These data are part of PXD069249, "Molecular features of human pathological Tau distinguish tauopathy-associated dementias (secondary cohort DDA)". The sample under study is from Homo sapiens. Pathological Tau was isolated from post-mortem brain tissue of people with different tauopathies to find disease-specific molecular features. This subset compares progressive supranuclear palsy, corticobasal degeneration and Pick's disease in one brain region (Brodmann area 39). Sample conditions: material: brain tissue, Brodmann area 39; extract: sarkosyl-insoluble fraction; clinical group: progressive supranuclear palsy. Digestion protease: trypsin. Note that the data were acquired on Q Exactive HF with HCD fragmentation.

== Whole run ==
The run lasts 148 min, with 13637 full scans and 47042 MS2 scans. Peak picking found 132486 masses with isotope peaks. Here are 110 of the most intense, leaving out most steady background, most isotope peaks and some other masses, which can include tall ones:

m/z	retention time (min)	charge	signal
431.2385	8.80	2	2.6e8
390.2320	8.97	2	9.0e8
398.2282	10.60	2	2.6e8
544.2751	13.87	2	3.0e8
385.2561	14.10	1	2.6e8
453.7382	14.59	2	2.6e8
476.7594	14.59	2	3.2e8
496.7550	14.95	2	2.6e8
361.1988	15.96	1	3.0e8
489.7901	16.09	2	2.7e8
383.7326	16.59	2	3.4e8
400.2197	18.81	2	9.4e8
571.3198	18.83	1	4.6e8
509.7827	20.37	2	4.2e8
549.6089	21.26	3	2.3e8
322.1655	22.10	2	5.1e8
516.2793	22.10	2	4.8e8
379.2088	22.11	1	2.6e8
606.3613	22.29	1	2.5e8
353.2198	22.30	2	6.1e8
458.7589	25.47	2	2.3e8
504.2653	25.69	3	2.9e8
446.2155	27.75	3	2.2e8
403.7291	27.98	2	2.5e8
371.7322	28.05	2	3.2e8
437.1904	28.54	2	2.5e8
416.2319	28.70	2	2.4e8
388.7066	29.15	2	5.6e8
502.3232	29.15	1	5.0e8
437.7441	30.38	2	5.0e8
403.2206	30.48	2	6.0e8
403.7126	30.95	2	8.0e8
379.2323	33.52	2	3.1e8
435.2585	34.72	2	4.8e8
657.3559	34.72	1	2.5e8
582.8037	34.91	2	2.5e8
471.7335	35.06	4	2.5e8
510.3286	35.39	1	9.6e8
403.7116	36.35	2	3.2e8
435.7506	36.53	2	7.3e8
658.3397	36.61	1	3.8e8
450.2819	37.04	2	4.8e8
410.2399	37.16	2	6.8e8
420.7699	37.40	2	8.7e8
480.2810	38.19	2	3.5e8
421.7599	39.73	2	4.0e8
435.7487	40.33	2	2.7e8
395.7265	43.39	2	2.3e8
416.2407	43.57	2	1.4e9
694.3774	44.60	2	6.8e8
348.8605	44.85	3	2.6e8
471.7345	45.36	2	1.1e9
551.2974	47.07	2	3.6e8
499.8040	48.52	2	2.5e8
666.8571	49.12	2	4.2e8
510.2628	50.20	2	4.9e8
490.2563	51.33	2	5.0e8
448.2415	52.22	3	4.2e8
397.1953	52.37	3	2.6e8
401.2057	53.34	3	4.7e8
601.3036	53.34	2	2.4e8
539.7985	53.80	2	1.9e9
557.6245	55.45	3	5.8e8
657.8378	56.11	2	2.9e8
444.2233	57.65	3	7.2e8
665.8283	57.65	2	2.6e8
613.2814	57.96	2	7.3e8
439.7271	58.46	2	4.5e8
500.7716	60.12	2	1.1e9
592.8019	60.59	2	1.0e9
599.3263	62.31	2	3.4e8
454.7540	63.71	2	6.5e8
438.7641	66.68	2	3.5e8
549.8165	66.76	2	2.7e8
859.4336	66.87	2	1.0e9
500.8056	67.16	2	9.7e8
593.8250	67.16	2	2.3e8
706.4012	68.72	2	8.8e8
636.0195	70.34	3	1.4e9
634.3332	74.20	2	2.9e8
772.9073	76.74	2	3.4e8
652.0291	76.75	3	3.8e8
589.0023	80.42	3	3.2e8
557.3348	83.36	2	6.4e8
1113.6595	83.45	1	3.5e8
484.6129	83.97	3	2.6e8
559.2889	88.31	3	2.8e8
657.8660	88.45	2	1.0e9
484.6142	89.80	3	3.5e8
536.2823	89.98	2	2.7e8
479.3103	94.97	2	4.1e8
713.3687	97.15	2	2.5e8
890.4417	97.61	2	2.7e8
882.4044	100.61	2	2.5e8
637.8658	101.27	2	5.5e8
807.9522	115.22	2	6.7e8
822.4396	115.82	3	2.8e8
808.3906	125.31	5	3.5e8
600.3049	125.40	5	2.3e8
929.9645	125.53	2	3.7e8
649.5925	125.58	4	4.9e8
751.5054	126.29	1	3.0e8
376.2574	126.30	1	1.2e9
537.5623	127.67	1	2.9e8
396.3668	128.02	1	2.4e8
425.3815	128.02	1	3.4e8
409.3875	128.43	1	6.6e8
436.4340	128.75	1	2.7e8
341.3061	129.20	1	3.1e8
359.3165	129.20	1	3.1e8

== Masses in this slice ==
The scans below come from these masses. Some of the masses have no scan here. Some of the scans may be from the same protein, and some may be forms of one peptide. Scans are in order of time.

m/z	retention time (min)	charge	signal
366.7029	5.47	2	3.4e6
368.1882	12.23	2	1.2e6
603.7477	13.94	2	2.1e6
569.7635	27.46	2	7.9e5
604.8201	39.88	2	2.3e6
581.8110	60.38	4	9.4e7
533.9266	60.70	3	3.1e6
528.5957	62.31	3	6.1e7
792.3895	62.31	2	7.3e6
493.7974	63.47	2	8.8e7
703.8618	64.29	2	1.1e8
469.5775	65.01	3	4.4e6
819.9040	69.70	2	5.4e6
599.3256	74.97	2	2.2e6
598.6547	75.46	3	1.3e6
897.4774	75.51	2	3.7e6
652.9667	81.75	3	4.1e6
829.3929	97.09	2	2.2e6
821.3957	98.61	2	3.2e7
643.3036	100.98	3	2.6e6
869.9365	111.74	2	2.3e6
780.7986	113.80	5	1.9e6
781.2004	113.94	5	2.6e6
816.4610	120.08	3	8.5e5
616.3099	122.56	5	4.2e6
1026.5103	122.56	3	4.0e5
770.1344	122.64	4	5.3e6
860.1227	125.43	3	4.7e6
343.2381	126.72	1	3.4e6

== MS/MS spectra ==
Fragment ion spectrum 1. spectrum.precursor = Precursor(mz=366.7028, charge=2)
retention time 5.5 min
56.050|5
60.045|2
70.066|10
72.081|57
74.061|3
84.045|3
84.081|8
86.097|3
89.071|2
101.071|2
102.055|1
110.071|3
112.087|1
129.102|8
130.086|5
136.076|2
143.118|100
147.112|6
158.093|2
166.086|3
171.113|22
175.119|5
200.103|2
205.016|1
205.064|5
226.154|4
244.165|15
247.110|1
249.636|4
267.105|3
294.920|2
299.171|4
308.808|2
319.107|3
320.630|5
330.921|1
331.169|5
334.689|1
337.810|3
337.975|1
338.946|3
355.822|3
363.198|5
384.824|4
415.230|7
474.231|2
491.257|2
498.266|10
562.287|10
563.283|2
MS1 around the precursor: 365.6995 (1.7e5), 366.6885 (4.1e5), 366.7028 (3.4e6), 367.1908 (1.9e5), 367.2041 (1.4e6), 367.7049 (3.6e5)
Assignments: 175.119 = y1, 363.198 = y3, 491.257 = y4, 171.113 = b2, 158.093 = y1-NH3, 474.231 = y4-NH3, 143.118 = a2, 200.103 = internal-AQ, 299.171 = internal-VAQ, 60.045 = S immonium, 72.081 = V immonium, 74.061 = T immonium, 84.045 = Q-NH3 immonium, 101.071 = Q immonium, 112.087 = R-NH3 immonium
Possible identities:
1) AVAQSTR | about even, 50%
2) another sequence or form | about even, 50%

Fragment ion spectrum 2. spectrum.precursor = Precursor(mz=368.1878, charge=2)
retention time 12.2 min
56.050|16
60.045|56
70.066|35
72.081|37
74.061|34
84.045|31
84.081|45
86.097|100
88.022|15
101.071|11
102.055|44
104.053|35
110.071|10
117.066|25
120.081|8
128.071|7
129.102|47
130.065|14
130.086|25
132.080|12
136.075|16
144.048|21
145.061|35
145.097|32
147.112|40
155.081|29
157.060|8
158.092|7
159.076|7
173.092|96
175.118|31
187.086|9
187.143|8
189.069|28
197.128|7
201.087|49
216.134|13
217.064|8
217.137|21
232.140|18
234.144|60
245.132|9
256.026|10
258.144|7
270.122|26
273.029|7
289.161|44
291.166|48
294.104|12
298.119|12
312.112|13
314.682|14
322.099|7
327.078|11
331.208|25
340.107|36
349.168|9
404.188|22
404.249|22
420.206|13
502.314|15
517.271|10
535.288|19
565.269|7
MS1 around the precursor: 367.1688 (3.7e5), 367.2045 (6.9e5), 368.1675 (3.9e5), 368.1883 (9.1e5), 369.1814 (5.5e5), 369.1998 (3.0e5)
Assignments: 147.112 = y1, 234.144 = y2, 291.166 = y3, 404.249 = y4, 535.288 = y5, 201.087 = b2, 129.102 = y1-H2O, 130.086 = y1-NH3, 216.134 = y2-H2O, 173.092 = a2, 258.144 = internal-IGS, 60.045 = S immonium, 84.045 = E-H2O immonium, 84.081 = K-NH3 immonium, 86.097 = L/I immonium, 102.055 = E immonium, 104.053 = M immonium
Possible identities:
1) AEMIGSK | almost certain, 99%

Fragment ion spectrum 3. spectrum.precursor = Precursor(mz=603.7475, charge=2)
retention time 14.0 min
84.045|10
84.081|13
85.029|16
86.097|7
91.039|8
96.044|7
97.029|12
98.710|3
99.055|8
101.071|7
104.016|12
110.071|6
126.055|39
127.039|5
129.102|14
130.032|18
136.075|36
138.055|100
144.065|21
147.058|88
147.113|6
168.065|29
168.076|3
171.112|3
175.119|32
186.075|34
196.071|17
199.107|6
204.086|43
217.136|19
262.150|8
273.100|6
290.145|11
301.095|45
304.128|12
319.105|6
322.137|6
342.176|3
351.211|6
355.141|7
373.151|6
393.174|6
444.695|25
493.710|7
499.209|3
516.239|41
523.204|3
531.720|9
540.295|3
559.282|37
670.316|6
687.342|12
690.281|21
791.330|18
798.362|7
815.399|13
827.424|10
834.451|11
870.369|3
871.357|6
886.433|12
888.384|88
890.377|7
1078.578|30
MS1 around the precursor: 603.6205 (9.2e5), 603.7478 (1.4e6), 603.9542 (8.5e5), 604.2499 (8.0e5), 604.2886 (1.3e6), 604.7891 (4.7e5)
Assignments: 175.119 = y1, 290.145 = y2, 516.239 = y4, 690.281 = y5, 791.330 = y6, 888.384 = y7, 444.695 = y7^2, 531.720 = y8^2, 319.105 = b3, 499.209 = y4-NH3, 870.369 = y7-H2O, 871.357 = y7-NH3, 523.204 = y8-NH3^2, 301.095 = b3-H2O, 355.141 = internal-C(pam)PT-H2O, 373.151 = internal-C(pam)PT, 84.045 = E-H2O immonium
Possible identities:
1) GSC(pam)PTC(pam)PEDR | almost certain, 99%

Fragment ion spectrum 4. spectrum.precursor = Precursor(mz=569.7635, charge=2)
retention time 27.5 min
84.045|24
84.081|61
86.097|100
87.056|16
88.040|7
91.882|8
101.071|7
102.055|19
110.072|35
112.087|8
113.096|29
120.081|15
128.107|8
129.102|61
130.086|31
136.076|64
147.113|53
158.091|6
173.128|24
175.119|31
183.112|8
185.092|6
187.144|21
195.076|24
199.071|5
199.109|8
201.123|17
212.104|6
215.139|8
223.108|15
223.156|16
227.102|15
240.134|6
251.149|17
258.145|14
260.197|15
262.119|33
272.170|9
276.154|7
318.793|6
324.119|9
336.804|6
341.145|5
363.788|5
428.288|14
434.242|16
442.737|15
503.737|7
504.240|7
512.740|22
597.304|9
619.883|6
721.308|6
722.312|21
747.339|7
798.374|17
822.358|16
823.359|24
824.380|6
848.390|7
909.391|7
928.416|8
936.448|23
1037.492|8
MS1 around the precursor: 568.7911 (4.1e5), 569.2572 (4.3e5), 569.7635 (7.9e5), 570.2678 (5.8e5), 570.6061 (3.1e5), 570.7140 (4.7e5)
Assignments: 147.113 = y1, 260.197 = y2, 434.242 = y3, 597.304 = y4, 798.374 = y6, 512.740 = y8^2, 212.104 = b2, 341.145 = b3, 129.102 = y1-H2O, 130.086 = y1-NH3, 503.737 = y8-H2O^2, 195.076 = b2-NH3, 324.119 = b3-NH3, 87.056 = a1, 84.045 = E-H2O immonium, 84.081 = K-NH3 immonium, 86.097 = L/I immonium, 102.055 = E immonium, 136.076 = Y immonium, 504.240 = y8-H2O^2 M+1
Possible identities:
1) NPESNYC(pam)LK | almost certain, 99%

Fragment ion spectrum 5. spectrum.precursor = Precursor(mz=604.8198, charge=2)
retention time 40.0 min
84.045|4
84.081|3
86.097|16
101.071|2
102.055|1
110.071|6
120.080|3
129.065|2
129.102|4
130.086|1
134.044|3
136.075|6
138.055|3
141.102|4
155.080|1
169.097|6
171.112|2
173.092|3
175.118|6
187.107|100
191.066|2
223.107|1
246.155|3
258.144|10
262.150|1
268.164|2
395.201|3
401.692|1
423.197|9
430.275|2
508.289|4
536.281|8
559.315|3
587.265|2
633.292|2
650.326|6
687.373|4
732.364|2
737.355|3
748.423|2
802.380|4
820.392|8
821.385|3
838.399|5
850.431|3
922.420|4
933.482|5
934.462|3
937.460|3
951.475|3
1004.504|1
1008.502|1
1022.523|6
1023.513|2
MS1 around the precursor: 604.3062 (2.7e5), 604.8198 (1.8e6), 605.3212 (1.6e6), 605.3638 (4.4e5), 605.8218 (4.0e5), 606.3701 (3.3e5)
Assignments: 187.107 = y2, 258.144 = y3, 171.112 = b2, 423.197 = b4, 536.281 = b5, 650.326 = b6, 737.355 = b7, 838.399 = b8, 1022.523 = b10, 169.097 = y2-H2O, 633.292 = b6-NH3, 820.392 = b8-H2O, 933.482 = b9-H2O, 934.462 = b9-NH3, 1004.504 = b10-H2O, 395.201 = a4, 508.289 = a5, 86.097 = L/I immonium, 110.071 = H immonium
Possible identities:
1) AVDHINSTIAPA | almost certain, 99%

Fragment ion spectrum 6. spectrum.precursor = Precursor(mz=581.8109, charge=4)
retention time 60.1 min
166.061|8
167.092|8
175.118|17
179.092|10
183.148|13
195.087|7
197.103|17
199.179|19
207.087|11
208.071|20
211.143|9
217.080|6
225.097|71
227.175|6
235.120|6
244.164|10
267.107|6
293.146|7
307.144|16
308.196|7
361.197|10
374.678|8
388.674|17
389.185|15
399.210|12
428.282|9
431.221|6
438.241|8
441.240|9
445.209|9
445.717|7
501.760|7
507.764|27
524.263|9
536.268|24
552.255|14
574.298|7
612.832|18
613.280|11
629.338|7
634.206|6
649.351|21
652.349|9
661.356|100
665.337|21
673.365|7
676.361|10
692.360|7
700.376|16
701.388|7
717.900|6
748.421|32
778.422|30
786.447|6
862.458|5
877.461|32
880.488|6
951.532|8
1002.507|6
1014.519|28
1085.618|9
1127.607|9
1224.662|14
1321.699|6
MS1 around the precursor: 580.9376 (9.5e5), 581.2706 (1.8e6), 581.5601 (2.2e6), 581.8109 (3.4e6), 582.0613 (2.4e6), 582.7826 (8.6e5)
Assignments: no ion series assigned
Possible identities: unidentified

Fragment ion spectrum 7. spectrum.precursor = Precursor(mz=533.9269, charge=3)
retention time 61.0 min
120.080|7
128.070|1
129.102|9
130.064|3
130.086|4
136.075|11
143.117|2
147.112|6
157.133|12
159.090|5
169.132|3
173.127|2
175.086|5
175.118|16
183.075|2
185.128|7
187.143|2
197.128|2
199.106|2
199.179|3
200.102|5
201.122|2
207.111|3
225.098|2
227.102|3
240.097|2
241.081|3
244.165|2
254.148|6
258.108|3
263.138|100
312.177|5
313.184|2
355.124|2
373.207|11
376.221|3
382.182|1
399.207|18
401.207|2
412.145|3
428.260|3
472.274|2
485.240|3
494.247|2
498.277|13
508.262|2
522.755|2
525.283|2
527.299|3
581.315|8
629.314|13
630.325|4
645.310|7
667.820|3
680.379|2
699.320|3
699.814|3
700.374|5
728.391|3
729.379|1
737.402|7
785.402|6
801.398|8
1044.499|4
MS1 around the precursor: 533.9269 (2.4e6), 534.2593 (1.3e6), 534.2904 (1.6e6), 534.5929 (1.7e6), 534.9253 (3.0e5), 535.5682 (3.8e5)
Assignments: 175.118 = y1, 312.177 = y2, 399.207 = y3, 498.277 = y4, 645.310 = y5, 801.398 = y7, 401.207 = y7^2, 494.247 = y8^2, 1044.499 = y9, 522.755 = y9^2, 185.128 = b2, 313.184 = b3, 382.182 = y3-NH3, 581.315 = y5-CH4SO, 680.379 = y6-CH4SO, 737.402 = y7-CH4SO, 485.240 = y8-H2O^2, 699.320 = y12-H2O^2, 699.814 = y12-NH3^2, 157.133 = a2, 159.090 = W immonium
Possible identities:
1) LAQENGWGVM(ox)VSHR | almost certain, 98%

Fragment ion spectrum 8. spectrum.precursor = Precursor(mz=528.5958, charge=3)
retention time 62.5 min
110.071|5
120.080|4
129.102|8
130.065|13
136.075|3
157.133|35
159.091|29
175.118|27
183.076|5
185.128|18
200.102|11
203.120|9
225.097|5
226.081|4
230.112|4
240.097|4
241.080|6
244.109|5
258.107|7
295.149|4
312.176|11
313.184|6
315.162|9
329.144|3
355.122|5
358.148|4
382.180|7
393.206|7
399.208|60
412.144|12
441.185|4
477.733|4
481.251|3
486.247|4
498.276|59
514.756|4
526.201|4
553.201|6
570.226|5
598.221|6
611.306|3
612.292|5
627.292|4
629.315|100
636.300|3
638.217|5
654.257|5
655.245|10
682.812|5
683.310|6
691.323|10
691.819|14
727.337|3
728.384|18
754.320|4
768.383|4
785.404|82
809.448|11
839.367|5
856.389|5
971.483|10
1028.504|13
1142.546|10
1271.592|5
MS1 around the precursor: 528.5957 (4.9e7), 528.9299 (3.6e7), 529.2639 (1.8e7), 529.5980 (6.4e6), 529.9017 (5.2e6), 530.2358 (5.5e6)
Relative to scan 7, this peptide measures about 15.99 Da lighter. Recurring here: scan 7's b2, b3, y1, y2, y3 and y4. Moved by the same mass, divided by the ion's charge: scan 7's y5 to 629.315, y7 to 785.404, y7^2 to 393.206, y8^2 to 486.247, y9 to 1028.504.
Assignments: 175.118 = y1, 312.176 = y2, 399.208 = y3, 498.276 = y4, 629.315 = y5, 315.162 = y5^2, 728.384 = y6, 785.404 = y7, 393.206 = y7^2, 971.483 = y8, 486.247 = y8^2, 1028.504 = y9, 514.756 = y9^2, 1142.546 = y10, 1271.592 = y11, 636.300 = y11^2, 185.128 = b2, 313.184 = b3, 856.389 = b8, 295.149 = y2-NH3, 382.180 = y3-NH3, 481.251 = y4-NH3, 611.306 = y5-H2O, 612.292 = y5-NH3, 768.383 = y7-NH3, 477.733 = y8-NH3^2, 627.292 = y11-H2O^2, 691.323 = y12-H2O^2, 691.819 = y12-NH3^2, 727.337 = y13-NH3^2, 839.367 = b8-NH3, 157.133 = a2, 200.102 = internal-AQ, 225.097 = internal-SH, 230.112 = internal-QE-CO, 240.097 = internal-QE-H2O, 244.109 = internal-GW, 258.107 = internal-QE, 329.144 = internal-AQE, 358.148 = internal-NGW, 110.071 = H immonium, 159.091 = W immonium
Possible identities:
1) LAQENGWGVMVSHR | almost certain, 99%

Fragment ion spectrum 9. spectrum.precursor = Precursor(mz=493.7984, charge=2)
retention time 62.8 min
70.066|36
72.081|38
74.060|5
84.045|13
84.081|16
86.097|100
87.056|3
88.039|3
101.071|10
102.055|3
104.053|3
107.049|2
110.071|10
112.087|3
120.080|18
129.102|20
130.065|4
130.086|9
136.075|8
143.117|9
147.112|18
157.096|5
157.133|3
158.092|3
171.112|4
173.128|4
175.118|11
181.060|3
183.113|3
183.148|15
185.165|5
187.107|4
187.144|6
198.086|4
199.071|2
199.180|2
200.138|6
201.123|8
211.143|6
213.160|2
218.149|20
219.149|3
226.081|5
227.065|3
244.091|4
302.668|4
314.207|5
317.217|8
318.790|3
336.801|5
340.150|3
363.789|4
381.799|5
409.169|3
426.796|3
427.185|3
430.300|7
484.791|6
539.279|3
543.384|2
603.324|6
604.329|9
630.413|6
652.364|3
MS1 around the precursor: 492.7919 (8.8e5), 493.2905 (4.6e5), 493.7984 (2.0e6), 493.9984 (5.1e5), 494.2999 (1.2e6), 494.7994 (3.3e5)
Assignments: 147.112 = y1, 430.300 = y4, 543.384 = y5, 244.091 = b2, 129.102 = y1-H2O, 130.086 = y1-NH3, 226.081 = b2-H2O, 227.065 = b2-NH3, 427.185 = b4-NH3, 539.279 = b5-H2O, 87.056 = a1, 484.791 = precursor-H2O^2, 314.207 = internal-SLL, 84.045 = E-H2O immonium, 84.081 = K-NH3 immonium, 86.097 = L/I immonium, 102.055 = E immonium
Possible identities:
1) NESLLGLIK | about even, 55%
2) another sequence or form | about even, 45%

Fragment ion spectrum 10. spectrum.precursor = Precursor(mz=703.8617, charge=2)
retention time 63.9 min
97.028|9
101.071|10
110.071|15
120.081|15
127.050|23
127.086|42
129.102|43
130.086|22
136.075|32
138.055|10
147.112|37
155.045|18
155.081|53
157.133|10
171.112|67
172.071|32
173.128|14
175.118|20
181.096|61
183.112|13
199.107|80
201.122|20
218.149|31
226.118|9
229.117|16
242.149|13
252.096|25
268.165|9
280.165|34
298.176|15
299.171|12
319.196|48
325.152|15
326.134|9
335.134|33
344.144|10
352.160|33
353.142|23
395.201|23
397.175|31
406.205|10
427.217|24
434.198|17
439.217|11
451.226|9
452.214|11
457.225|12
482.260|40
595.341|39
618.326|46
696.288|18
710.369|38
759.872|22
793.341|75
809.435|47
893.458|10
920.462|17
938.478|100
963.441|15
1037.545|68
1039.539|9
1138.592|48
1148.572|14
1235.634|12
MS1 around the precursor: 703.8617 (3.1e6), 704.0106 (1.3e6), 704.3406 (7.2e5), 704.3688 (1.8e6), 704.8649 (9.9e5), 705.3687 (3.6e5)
Assignments: 147.112 = y1, 218.149 = y2, 319.196 = y3, 482.260 = y4, 595.341 = y5, 710.369 = y6, 809.435 = y7, 938.478 = y8, 1037.545 = y9, 1138.592 = y10, 618.326 = y11^2, 172.071 = b2, 129.102 = y1-H2O, 130.086 = y1-NH3, 201.122 = y2-NH3, 920.462 = y8-H2O, 155.045 = b2-NH3, 252.096 = b3-NH3, 352.160 = b4-H2O, 353.142 = b4-NH3, 451.226 = b5-H2O, 452.214 = b5-NH3, 171.112 = internal-PT-CO, 181.096 = internal-PT-H2O, 199.107 = internal-PT, 229.117 = internal-VE, 280.165 = internal-PTV-H2O, 298.176 = internal-PTV, 326.134 = internal-EVD-H2O, 344.144 = internal-EVD, 427.217 = internal-PTVE, 457.225 = internal-EVDL, 136.075 = Y immonium
Possible identities:
1) GNPTVEVDLYTAK | almost certain, 99%

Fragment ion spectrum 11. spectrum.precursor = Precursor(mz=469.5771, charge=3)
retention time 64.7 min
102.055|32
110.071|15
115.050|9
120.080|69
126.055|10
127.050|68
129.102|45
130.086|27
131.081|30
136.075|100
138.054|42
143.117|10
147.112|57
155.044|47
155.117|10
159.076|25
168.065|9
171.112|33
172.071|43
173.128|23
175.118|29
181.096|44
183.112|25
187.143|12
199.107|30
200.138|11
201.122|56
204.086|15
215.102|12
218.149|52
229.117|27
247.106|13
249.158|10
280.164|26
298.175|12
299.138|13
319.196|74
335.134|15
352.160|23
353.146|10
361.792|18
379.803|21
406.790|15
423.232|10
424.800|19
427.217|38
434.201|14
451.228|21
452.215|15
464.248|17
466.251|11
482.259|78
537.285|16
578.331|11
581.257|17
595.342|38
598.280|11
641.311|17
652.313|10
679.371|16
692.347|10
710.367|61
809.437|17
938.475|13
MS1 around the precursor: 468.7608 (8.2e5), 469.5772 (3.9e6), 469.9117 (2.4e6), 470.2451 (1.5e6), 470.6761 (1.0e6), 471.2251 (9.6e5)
Same neutral mass as scan 10, in a different charge state. Shared peaks include scan 10's y1, y2, y3, y4, y5, y6, y7 and y8.
Assignments: 147.112 = y1, 218.149 = y2, 319.196 = y3, 482.259 = y4, 595.342 = y5, 298.175 = y5^2, 710.367 = y6, 809.437 = y7, 938.475 = y8, 172.071 = b2, 598.280 = b6, 129.102 = y1-H2O, 130.086 = y1-NH3, 200.138 = y2-H2O, 201.122 = y2-NH3, 464.248 = y4-H2O, 155.044 = b2-NH3, 352.160 = b4-H2O, 353.146 = b4-NH3, 451.228 = b5-H2O, 452.215 = b5-NH3, 581.257 = b6-NH3, 171.112 = internal-PT-CO, 181.096 = internal-PT-H2O, 199.107 = internal-PT, 215.102 = internal-VD, 229.117 = internal-VE, 427.217 = internal-PTVE, 641.311 = internal-PTVEVD, 102.055 = E immonium, 136.075 = Y immonium
Possible identities:
1) GNPTVEVDLYTAK | almost certain, 99%

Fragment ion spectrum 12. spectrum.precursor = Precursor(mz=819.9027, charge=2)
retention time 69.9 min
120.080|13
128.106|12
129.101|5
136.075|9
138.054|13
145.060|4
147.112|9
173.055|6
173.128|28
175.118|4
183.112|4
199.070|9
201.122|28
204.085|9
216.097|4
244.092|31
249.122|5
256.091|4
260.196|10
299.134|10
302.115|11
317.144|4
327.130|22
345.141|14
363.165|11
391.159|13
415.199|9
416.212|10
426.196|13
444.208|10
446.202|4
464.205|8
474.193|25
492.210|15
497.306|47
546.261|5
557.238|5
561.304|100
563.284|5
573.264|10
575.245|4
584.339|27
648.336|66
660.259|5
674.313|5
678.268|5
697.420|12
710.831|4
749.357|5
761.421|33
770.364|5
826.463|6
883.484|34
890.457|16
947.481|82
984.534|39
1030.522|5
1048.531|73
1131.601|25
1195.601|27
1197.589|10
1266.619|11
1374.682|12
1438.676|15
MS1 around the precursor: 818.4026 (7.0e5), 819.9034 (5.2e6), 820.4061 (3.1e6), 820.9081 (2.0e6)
Assignments: 147.112 = y1, 260.196 = y2, 561.304 = y5, 648.336 = y6, 761.421 = y7, 890.457 = y8, 947.481 = y9, 1048.531 = y10, 1195.601 = y11, 1266.619 = y12, 1438.676 = y14, 770.364 = y15^2, 201.122 = b2, 444.208 = b5, 129.101 = y1-H2O, 1030.522 = y10-H2O, 710.831 = y14-H2O^2, 183.112 = b2-H2O, 426.196 = b5-H2O, 573.264 = b6-H2O, 674.313 = b7-H2O, 173.128 = a2, 416.212 = a5, 145.060 = internal-N(deam)G-CO, 173.055 = internal-N(deam)G, 244.092 = internal-N(deam)GA, 249.122 = internal-FT, 302.115 = internal-P(ox)GM, 345.141 = internal-TN(deam)GA, 391.159 = internal-N(deam)GAF, 415.199 = internal-P(ox)GMI, 120.080 = F immonium
Possible identities:
1) VTN(deam)GAFTGEISP(ox)GMIK | about even, 50%
2) VTN(deam)GAFTGEISPGM(ox)IK | about even, 45%

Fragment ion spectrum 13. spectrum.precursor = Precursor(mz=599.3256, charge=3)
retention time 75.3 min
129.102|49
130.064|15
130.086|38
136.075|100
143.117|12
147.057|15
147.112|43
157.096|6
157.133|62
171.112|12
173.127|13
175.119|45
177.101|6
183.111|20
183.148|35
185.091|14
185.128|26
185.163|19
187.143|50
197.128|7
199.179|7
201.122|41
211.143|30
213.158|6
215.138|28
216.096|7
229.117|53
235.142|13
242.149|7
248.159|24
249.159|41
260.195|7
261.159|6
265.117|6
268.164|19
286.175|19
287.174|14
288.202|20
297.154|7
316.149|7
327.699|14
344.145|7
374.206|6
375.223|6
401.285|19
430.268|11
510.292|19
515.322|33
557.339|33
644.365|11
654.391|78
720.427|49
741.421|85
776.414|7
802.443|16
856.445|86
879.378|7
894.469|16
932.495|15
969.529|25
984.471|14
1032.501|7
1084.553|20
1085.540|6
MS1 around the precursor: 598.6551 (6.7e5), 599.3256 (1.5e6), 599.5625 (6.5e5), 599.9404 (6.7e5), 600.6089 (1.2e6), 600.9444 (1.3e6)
Assignments: 147.112 = y1, 248.159 = y2, 510.292 = y4, 720.427 = y6, 894.469 = y7, 185.128 = b2, 286.175 = b3, 129.102 = y1-H2O, 130.086 = y1-NH3, 268.164 = b3-H2O, 157.133 = a2, 374.206 = internal-PLY, 136.075 = Y immonium
Possible identities:
1) AITIASQTNC(pam)PLYVTK with an M+2 precursor | almost certain, 98%

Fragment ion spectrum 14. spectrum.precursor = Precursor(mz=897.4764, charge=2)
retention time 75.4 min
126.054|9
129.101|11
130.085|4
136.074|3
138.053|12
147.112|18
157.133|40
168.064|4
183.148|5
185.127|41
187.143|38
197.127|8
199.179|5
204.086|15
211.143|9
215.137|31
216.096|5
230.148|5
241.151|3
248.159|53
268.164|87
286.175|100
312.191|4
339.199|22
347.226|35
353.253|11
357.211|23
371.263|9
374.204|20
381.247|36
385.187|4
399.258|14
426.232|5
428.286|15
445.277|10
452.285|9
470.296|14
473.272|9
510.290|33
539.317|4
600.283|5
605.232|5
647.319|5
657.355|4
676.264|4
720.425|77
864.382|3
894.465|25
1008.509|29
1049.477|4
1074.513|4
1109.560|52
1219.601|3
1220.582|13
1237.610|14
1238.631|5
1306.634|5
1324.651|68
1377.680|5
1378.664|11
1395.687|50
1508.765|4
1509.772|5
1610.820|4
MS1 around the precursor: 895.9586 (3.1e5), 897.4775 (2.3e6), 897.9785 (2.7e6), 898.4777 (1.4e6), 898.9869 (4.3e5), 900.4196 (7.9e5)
Assignments: 147.112 = y1, 248.159 = y2, 347.226 = y3, 510.290 = y4, 720.425 = y6, 894.465 = y7, 1008.509 = y8, 1109.560 = y9, 1237.610 = y10, 1324.651 = y11, 1395.687 = y12, 1508.765 = y13, 185.127 = b2, 286.175 = b3, 399.258 = b4, 470.296 = b5, 1074.513 = b10, 129.101 = y1-H2O, 130.085 = y1-NH3, 230.148 = y2-H2O, 1219.601 = y10-H2O, 1220.582 = y10-NH3, 1306.634 = y11-H2O, 1377.680 = y12-H2O, 1378.664 = y12-NH3, 268.164 = b3-H2O, 381.247 = b4-H2O, 452.285 = b5-H2O, 539.317 = b6-H2O, 157.133 = a2, 371.263 = a4, 183.148 = internal-PL-CO, 187.143 = internal-IT-CO, 197.127 = internal-IT-H2O, 211.143 = internal-PL, 215.137 = internal-IT, 216.096 = internal-SQ, 374.204 = internal-PLY, 385.187 = internal-C(pam)PL, 473.272 = internal-PLYV, 136.074 = Y immonium, 1509.772 = y13 M+1
Possible identities:
1) AITIASQTNC(pam)PLYVTK | almost certain, 99%

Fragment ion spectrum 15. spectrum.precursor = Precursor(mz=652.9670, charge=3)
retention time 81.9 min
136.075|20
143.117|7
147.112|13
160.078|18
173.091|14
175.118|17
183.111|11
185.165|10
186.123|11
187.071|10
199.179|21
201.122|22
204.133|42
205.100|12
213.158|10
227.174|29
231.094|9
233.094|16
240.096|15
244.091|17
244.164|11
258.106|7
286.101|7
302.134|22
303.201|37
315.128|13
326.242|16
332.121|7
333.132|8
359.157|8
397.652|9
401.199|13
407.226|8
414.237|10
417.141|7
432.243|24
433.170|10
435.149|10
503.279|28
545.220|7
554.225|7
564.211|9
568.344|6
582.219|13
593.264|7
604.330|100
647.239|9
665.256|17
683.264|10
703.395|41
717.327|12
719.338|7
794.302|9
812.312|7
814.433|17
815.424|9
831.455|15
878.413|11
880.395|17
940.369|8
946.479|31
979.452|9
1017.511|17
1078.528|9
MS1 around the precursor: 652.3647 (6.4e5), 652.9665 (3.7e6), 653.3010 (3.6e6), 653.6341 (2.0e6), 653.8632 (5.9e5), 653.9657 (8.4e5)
Assignments: 147.112 = y1, 204.133 = y2, 303.201 = y3, 432.243 = y4, 503.279 = y5, 604.330 = y6, 703.395 = y7, 831.455 = y8, 946.479 = y9, 1017.511 = y10, 233.094 = b2, 435.149 = b4, 582.219 = b5, 683.264 = b6, 812.312 = b7, 940.369 = b8, 186.123 = y2-H2O, 414.237 = y4-H2O, 814.433 = y8-NH3, 407.226 = y8-H2O^2, 417.141 = b4-H2O, 564.211 = b5-H2O, 665.256 = b6-H2O, 794.302 = b7-H2O, 205.100 = a2, 554.225 = a5, 173.091 = internal-TA, 183.111 = internal-VT-H2O, 187.071 = internal-AD, 201.122 = internal-VT, 240.096 = internal-EQ-H2O, 244.091 = internal-DQ, 258.106 = internal-EQ, 302.134 = internal-TAE, 315.128 = internal-QAD, 359.157 = internal-TEQ, 401.199 = internal-VTAE
Possible identities:
1) MTDSFTEQADQVTAEVGK | almost certain, 99%

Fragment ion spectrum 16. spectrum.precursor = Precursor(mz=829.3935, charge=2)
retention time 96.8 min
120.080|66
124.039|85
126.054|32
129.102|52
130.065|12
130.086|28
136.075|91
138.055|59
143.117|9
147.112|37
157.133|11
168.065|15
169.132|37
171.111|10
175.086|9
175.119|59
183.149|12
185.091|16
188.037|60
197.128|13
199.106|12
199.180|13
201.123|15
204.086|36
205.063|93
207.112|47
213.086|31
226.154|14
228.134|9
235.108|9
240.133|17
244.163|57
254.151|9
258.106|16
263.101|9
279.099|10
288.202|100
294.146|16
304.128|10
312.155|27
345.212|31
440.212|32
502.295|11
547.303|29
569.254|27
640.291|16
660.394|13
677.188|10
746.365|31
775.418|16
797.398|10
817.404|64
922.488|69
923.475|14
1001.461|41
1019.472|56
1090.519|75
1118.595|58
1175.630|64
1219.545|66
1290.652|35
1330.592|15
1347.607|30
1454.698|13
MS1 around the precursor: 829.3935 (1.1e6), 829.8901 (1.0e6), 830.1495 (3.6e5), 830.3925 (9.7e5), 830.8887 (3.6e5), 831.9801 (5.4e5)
Assignments: 147.112 = y1, 244.163 = y2, 345.212 = y3, 547.303 = y5, 660.394 = y6, 775.418 = y7, 922.488 = y8, 1118.595 = y10, 1175.630 = y11, 1290.652 = y12, 205.063 = b2, 129.102 = y1-H2O, 130.086 = y1-NH3, 226.154 = y2-H2O, 304.128 = b3-CH4SO, 254.151 = internal-GPV, 120.080 = F immonium, 136.075 = Y immonium
Possible identities:
1) GM(ox)YDGPVFDLTTTPK | almost certain, 99%

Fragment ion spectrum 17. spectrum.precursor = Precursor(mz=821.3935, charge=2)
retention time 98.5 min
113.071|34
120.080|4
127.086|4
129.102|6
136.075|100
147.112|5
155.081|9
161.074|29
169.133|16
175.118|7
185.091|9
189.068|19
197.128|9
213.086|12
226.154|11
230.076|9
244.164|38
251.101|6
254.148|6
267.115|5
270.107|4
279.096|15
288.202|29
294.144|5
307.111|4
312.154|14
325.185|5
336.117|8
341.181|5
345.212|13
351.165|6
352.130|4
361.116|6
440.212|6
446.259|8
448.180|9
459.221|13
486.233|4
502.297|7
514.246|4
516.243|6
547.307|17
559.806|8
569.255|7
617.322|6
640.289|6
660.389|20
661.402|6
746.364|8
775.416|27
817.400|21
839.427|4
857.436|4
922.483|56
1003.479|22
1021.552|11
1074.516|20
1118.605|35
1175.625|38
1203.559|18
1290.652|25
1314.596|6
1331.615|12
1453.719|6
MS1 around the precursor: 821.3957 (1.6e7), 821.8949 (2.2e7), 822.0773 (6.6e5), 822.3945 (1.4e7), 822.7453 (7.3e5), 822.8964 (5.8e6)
Relative to scan 16, the neutral mass is about 16.00 Da lighter. Recurring here: scan 16's y3, y5, y6, y7, y8, y10, y11 and y12. Shifted by that mass: that scan's b2 to 189.068.
Assignments: 147.112 = y1, 244.164 = y2, 345.212 = y3, 446.259 = y4, 547.307 = y5, 660.389 = y6, 775.416 = y7, 922.483 = y8, 1021.552 = y9, 1118.605 = y10, 559.806 = y10^2, 1175.625 = y11, 1290.652 = y12, 1453.719 = y13, 189.068 = b2, 352.130 = b3, 129.102 = y1-H2O, 226.154 = y2-H2O, 161.074 = a2, 127.086 = internal-GP-CO, 155.081 = internal-GP, 169.133 = internal-PV-CO, 197.128 = internal-PV, 251.101 = internal-YD-CO, 254.148 = internal-GPV, 270.107 = internal-DGP, 279.096 = internal-YD, 336.117 = internal-YDG, 459.221 = internal-PVFD, 120.080 = F immonium, 136.075 = Y immonium
Possible identities:
1) GMYDGPVFDLTTTPK | almost certain, 99%

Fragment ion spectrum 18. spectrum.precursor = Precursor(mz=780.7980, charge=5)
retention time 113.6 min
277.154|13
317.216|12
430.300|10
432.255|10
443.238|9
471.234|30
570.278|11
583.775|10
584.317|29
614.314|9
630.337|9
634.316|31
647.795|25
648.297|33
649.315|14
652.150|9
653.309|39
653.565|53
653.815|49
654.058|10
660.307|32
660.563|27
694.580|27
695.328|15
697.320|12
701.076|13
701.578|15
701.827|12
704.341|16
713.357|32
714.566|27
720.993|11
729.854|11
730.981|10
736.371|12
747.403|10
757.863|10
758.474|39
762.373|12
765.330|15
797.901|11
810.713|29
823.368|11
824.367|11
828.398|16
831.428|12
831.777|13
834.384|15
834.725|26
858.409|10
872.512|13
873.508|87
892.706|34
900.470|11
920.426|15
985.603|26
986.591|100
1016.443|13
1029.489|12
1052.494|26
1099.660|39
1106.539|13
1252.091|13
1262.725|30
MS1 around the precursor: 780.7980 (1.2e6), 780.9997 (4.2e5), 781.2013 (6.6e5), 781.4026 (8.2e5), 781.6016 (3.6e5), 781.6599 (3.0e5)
Assignments: 317.216 = y3, 430.300 = y4, 758.474 = y8, 873.508 = y9, 986.591 = y10, 1099.660 = y11, 1262.725 = y12, 831.777 = y23^3, 471.234 = b4, 584.317 = b5, 713.357 = b6, 647.795 = b11^2, 704.341 = b12^2, 810.713 = b21^3, 834.384 = b22^3, 695.328 = b12-H2O^2, 443.238 = a4, 648.297 = b11^2 M+1, 834.725 = b22^3 M+1
Possible identities:
1) SFVHLEPMSHELPC(pam)GHTQTVQAHYILN(deam)GGTLLGLK | highly likely, 90%

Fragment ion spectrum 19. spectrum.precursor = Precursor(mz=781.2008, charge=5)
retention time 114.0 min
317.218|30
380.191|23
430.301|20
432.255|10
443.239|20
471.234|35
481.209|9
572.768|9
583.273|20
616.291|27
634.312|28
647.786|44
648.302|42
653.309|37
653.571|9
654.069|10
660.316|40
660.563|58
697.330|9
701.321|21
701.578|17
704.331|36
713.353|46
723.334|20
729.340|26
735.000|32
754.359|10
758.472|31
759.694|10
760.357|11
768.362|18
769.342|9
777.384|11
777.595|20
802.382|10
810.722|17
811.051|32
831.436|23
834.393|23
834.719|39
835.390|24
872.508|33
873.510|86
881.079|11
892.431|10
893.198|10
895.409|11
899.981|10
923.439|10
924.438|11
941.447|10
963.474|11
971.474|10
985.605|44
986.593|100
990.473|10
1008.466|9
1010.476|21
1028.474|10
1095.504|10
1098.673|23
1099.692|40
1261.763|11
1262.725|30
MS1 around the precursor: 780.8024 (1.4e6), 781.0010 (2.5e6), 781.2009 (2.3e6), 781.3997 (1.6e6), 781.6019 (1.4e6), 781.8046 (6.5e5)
Assignments: 317.218 = y3, 430.301 = y4, 758.472 = y8, 873.510 = y9, 986.593 = y10, 1099.692 = y11, 1262.725 = y12, 471.234 = b4, 713.353 = b6, 941.447 = b8, 1028.474 = b9, 583.273 = b10^2, 647.786 = b11^2, 704.331 = b12^2, 701.321 = b18^3, 735.000 = b19^3, 810.722 = b21^3, 834.393 = b22^3, 923.439 = b8-H2O, 1010.476 = b9-H2O, 443.239 = a4, 777.384 = precursor-NH3^5, 380.191 = internal-HLE, 811.051 = b21^3 M+1, 924.438 = b8-H2O M+1
Possible identities:
1) SFVHLEPMSHELPC(pam)GHTQTVQAHYILN(deam)GGTLLGLK with an M+2 precursor | about even, 50%
2) SFVHLEPMSHELPC(pam)GHTQTVQAHYILNGGTLLGLK with an M+3 precursor | less likely, 35%
3) another sequence or form | less likely, 15%

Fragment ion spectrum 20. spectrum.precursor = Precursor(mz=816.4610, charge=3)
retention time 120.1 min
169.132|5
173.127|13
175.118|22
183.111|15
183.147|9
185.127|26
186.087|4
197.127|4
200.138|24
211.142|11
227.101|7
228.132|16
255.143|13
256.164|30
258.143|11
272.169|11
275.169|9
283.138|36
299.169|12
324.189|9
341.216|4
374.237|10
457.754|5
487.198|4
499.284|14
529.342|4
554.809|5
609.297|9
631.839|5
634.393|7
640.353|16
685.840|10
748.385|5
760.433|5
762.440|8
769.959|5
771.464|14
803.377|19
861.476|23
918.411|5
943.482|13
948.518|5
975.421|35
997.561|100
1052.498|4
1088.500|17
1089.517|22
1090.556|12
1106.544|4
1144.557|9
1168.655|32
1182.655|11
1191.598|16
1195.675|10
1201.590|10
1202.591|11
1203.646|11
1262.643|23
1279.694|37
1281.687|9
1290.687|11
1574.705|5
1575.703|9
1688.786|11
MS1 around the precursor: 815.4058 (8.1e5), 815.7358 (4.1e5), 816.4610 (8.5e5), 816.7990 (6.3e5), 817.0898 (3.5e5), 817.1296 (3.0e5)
Assignments: 175.118 = y1, 529.342 = y4, 771.464 = y6, 997.561 = y8, 499.284 = y8^2, 1279.694 = y11, 640.353 = y11^2, 211.142 = b2, 760.433 = b7, 861.476 = b8, 1168.655 = b11, 631.839 = y11-NH3^2, 183.147 = a2, 283.138 = internal-PGQ
Possible identities:
1) LPLALHDTPPIPGQPEEIQLLR | highly likely, 90%
Further peaks fit a co-eluting peptide: QVLGQMVIDEELLGDGHSYSPR, charge 3, m/z 815.07; its peaks: 228.132 = b2, 272.169 = y2, 341.216 = b3, 609.297 = y5, 803.377 = y7, 975.421 = y9, 1088.500 = y10, 1201.590 = y11, 1574.705 = y14

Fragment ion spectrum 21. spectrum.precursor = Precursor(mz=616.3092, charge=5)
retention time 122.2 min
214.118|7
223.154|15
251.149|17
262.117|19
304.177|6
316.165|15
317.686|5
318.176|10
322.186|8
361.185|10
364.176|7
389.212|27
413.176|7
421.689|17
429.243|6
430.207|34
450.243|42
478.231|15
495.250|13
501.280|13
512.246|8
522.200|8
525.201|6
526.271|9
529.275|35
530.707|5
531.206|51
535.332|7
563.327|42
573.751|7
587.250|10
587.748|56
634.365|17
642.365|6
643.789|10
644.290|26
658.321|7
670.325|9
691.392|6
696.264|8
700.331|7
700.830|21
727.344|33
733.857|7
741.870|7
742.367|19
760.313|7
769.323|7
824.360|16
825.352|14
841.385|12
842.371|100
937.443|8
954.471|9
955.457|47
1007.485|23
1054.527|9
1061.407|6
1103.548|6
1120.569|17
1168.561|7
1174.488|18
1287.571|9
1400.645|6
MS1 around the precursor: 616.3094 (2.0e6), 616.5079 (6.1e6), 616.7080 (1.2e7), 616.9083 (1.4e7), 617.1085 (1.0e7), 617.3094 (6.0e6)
Assignments: 318.176 = y3, 389.212 = y4, 526.271 = y5, 670.325 = y7, 727.344 = y8, 364.176 = y8^2, 841.385 = y9, 954.471 = y10, 741.870 = y15^2, 251.149 = b2, 322.186 = b3, 450.243 = b4, 563.327 = b5, 634.365 = b6, 317.686 = b6^2, 691.392 = b7, 530.707 = b10^2, 587.250 = b11^2, 643.789 = b12^2, 700.331 = b13^2, 824.360 = y9-NH3, 937.443 = y10-NH3, 304.177 = b3-H2O, 223.154 = a2, 535.332 = a5, 316.165 = internal-PAF, 361.185 = internal-FNV, 430.207 = internal-PAFN, 529.275 = internal-PAFNV
Possible identities:
1) HIAQLAGNSDLILPVPAFNVINGGSHAGNK and an iron(III) ion in place of three protons (+52.911 Da), position not fixed by the fragments | highly likely, 90%

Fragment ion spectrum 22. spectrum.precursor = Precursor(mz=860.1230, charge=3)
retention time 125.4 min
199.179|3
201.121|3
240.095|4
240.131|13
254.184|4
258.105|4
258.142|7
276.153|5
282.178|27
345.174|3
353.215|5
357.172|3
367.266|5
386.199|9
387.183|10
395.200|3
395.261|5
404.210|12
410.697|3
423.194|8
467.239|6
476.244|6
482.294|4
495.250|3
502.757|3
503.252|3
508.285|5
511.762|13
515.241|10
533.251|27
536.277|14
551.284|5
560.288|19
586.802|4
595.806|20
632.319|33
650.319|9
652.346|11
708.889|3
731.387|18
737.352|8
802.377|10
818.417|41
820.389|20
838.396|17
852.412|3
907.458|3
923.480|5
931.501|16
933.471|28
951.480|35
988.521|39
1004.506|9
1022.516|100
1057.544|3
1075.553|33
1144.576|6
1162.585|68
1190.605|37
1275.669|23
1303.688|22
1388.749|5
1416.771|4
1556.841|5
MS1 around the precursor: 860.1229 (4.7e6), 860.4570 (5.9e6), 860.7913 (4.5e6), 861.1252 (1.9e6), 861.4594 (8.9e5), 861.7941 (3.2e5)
Compared with scan 5, this peptide measures about 1369.72 Da heavier. Recurring here: that scan's b4, b5, b6, b7, b8 and b10. Moved by the same mass: scan 5's y2 to 1556.841 (y15 here).
Assignments: 276.153 = y2, 404.210 = y3, 533.251 = y4, 632.319 = y5, 731.387 = y6, 818.417 = y7, 931.501 = y8, 988.521 = y9, 1075.553 = y10, 1162.585 = y11, 1275.669 = y12, 1388.749 = y13, 1556.841 = y15, 423.194 = b4, 536.277 = b5, 650.319 = b6, 737.352 = b7, 838.396 = b8, 951.480 = b9, 476.244 = b9^2, 1022.516 = b10, 511.762 = b10^2, 560.288 = b11^2, 1190.605 = b12, 595.806 = b12^2, 1303.688 = b13, 652.346 = b13^2, 1416.771 = b14, 708.889 = b14^2, 386.199 = y3-H2O, 387.183 = y3-NH3, 515.241 = y4-H2O, 1057.544 = y10-H2O, 1144.576 = y11-H2O, 820.389 = b8-H2O, 410.697 = b8-H2O^2, 933.471 = b9-H2O, 467.239 = b9-H2O^2, 1004.506 = b10-H2O, 502.757 = b10-H2O^2, 503.252 = b10-NH3^2, 551.284 = b11-H2O^2, 586.802 = b12-H2O^2, 258.142 = a3, 395.200 = a4, 508.285 = a5, 923.480 = a9, 201.121 = internal-IS, 240.095 = internal-EQ-H2O, 240.131 = internal-APA, 258.105 = internal-EQ, 282.178 = internal-IAP, 345.174 = internal-ISSG, 353.215 = internal-IAPA, 357.172 = internal-VEQ, 395.261 = internal-PALI, 482.294 = internal-PALIS
Possible identities:
1) AVDHINSTIAPALISSGLSVVEQEK | highly likely, 90%

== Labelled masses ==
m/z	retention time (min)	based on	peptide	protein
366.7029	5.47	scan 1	AVAQSTR (uncertain)	TPI1, if the peptide is right
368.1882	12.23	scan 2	AEMIGSK	FCGBP
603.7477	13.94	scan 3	GSC(pam)PTC(pam)PEDR	FCGBP
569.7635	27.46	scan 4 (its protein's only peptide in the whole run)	NPESNYC(pam)LK	ADH1A (or a close relative) (rests on one peptide)
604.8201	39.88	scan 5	AVDHINSTIAPA	ENO2
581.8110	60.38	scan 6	unlabelled	-
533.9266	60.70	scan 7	LAQENGWGVM(ox)VSHR	ENO2
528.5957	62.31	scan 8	LAQENGWGVMVSHR	ENO2
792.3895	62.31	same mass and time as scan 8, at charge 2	LAQENGWGVMVSHR	ENO2
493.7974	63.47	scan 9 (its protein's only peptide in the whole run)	NESLLGLIK (uncertain)	CFAP54, if the peptide is right (rests on one peptide)
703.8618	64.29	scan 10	GNPTVEVDLYTAK	ENO2
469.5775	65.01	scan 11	GNPTVEVDLYTAK	ENO2
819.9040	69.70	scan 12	VTN(deam)GAFTGEISP(ox)GMIK (site uncertain)	TPI1
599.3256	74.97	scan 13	AITIASQTNC(pam)PLYVTK with an M+2 precursor	DPYSL3
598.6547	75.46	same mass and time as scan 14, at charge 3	AITIASQTNC(pam)PLYVTK	DPYSL3
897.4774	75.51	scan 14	AITIASQTNC(pam)PLYVTK	DPYSL3
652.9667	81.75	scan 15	MTDSFTEQADQVTAEVGK	QDPR
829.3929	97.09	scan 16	GM(ox)YDGPVFDLTTTPK	DPYSL3
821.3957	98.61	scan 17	GMYDGPVFDLTTTPK	DPYSL3
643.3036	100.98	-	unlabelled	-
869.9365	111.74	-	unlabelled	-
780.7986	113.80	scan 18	SFVHLEPMSHELPC(pam)GHTQTVQAHYILN(deam)GGTLLGLK	A2M
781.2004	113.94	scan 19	SFVHLEPMSHELPC(pam)GHTQTVQAHYILN(deam)GGTLLGLK with an M+2 precursor (uncertain)	A2M
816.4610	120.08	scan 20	LPLALHDTPPIPGQPEEIQLLR	P2RX7
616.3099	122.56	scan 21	HIAQLAGNSDLILPVPAFNVINGGSHAGNK plus an iron(III) ion in place of three protons (+52.911 Da), site not determined	ENO2
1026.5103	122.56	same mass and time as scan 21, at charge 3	HIAQLAGNSDLILPVPAFNVINGGSHAGNK with an iron(III) ion in place of three protons (+52.911 Da) (unlocalised)	ENO2
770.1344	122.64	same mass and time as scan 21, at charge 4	HIAQLAGNSDLILPVPAFNVINGGSHAGNK plus an iron(III) ion in place of three protons (+52.911 Da), site not determined	ENO2
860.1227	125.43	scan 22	AVDHINSTIAPALISSGLSVVEQEK	ENO2
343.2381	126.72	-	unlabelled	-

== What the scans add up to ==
- Scans 2 and 3: 2 peptides of IgGFc-binding protein (FCGBP, Q9Y6R7). These scans cover residues 96-102 and 1859-1868 of its 5405 residues.
- Scans 5, 7, 8, 10, 11, 21 and 22: 5 peptides of Gamma-enolase (ENO2, P09104). These scans cover residues 16-28, 65-89, 133-162 and 359-372 of its 434 residues.
- Scans 13, 14, 16 and 17: 2 peptides of Dihydropyrimidinase-related protein 3 (DPYSL3, Q14195). These scans cover residues 239-254 and 497-511 of its 570 residues.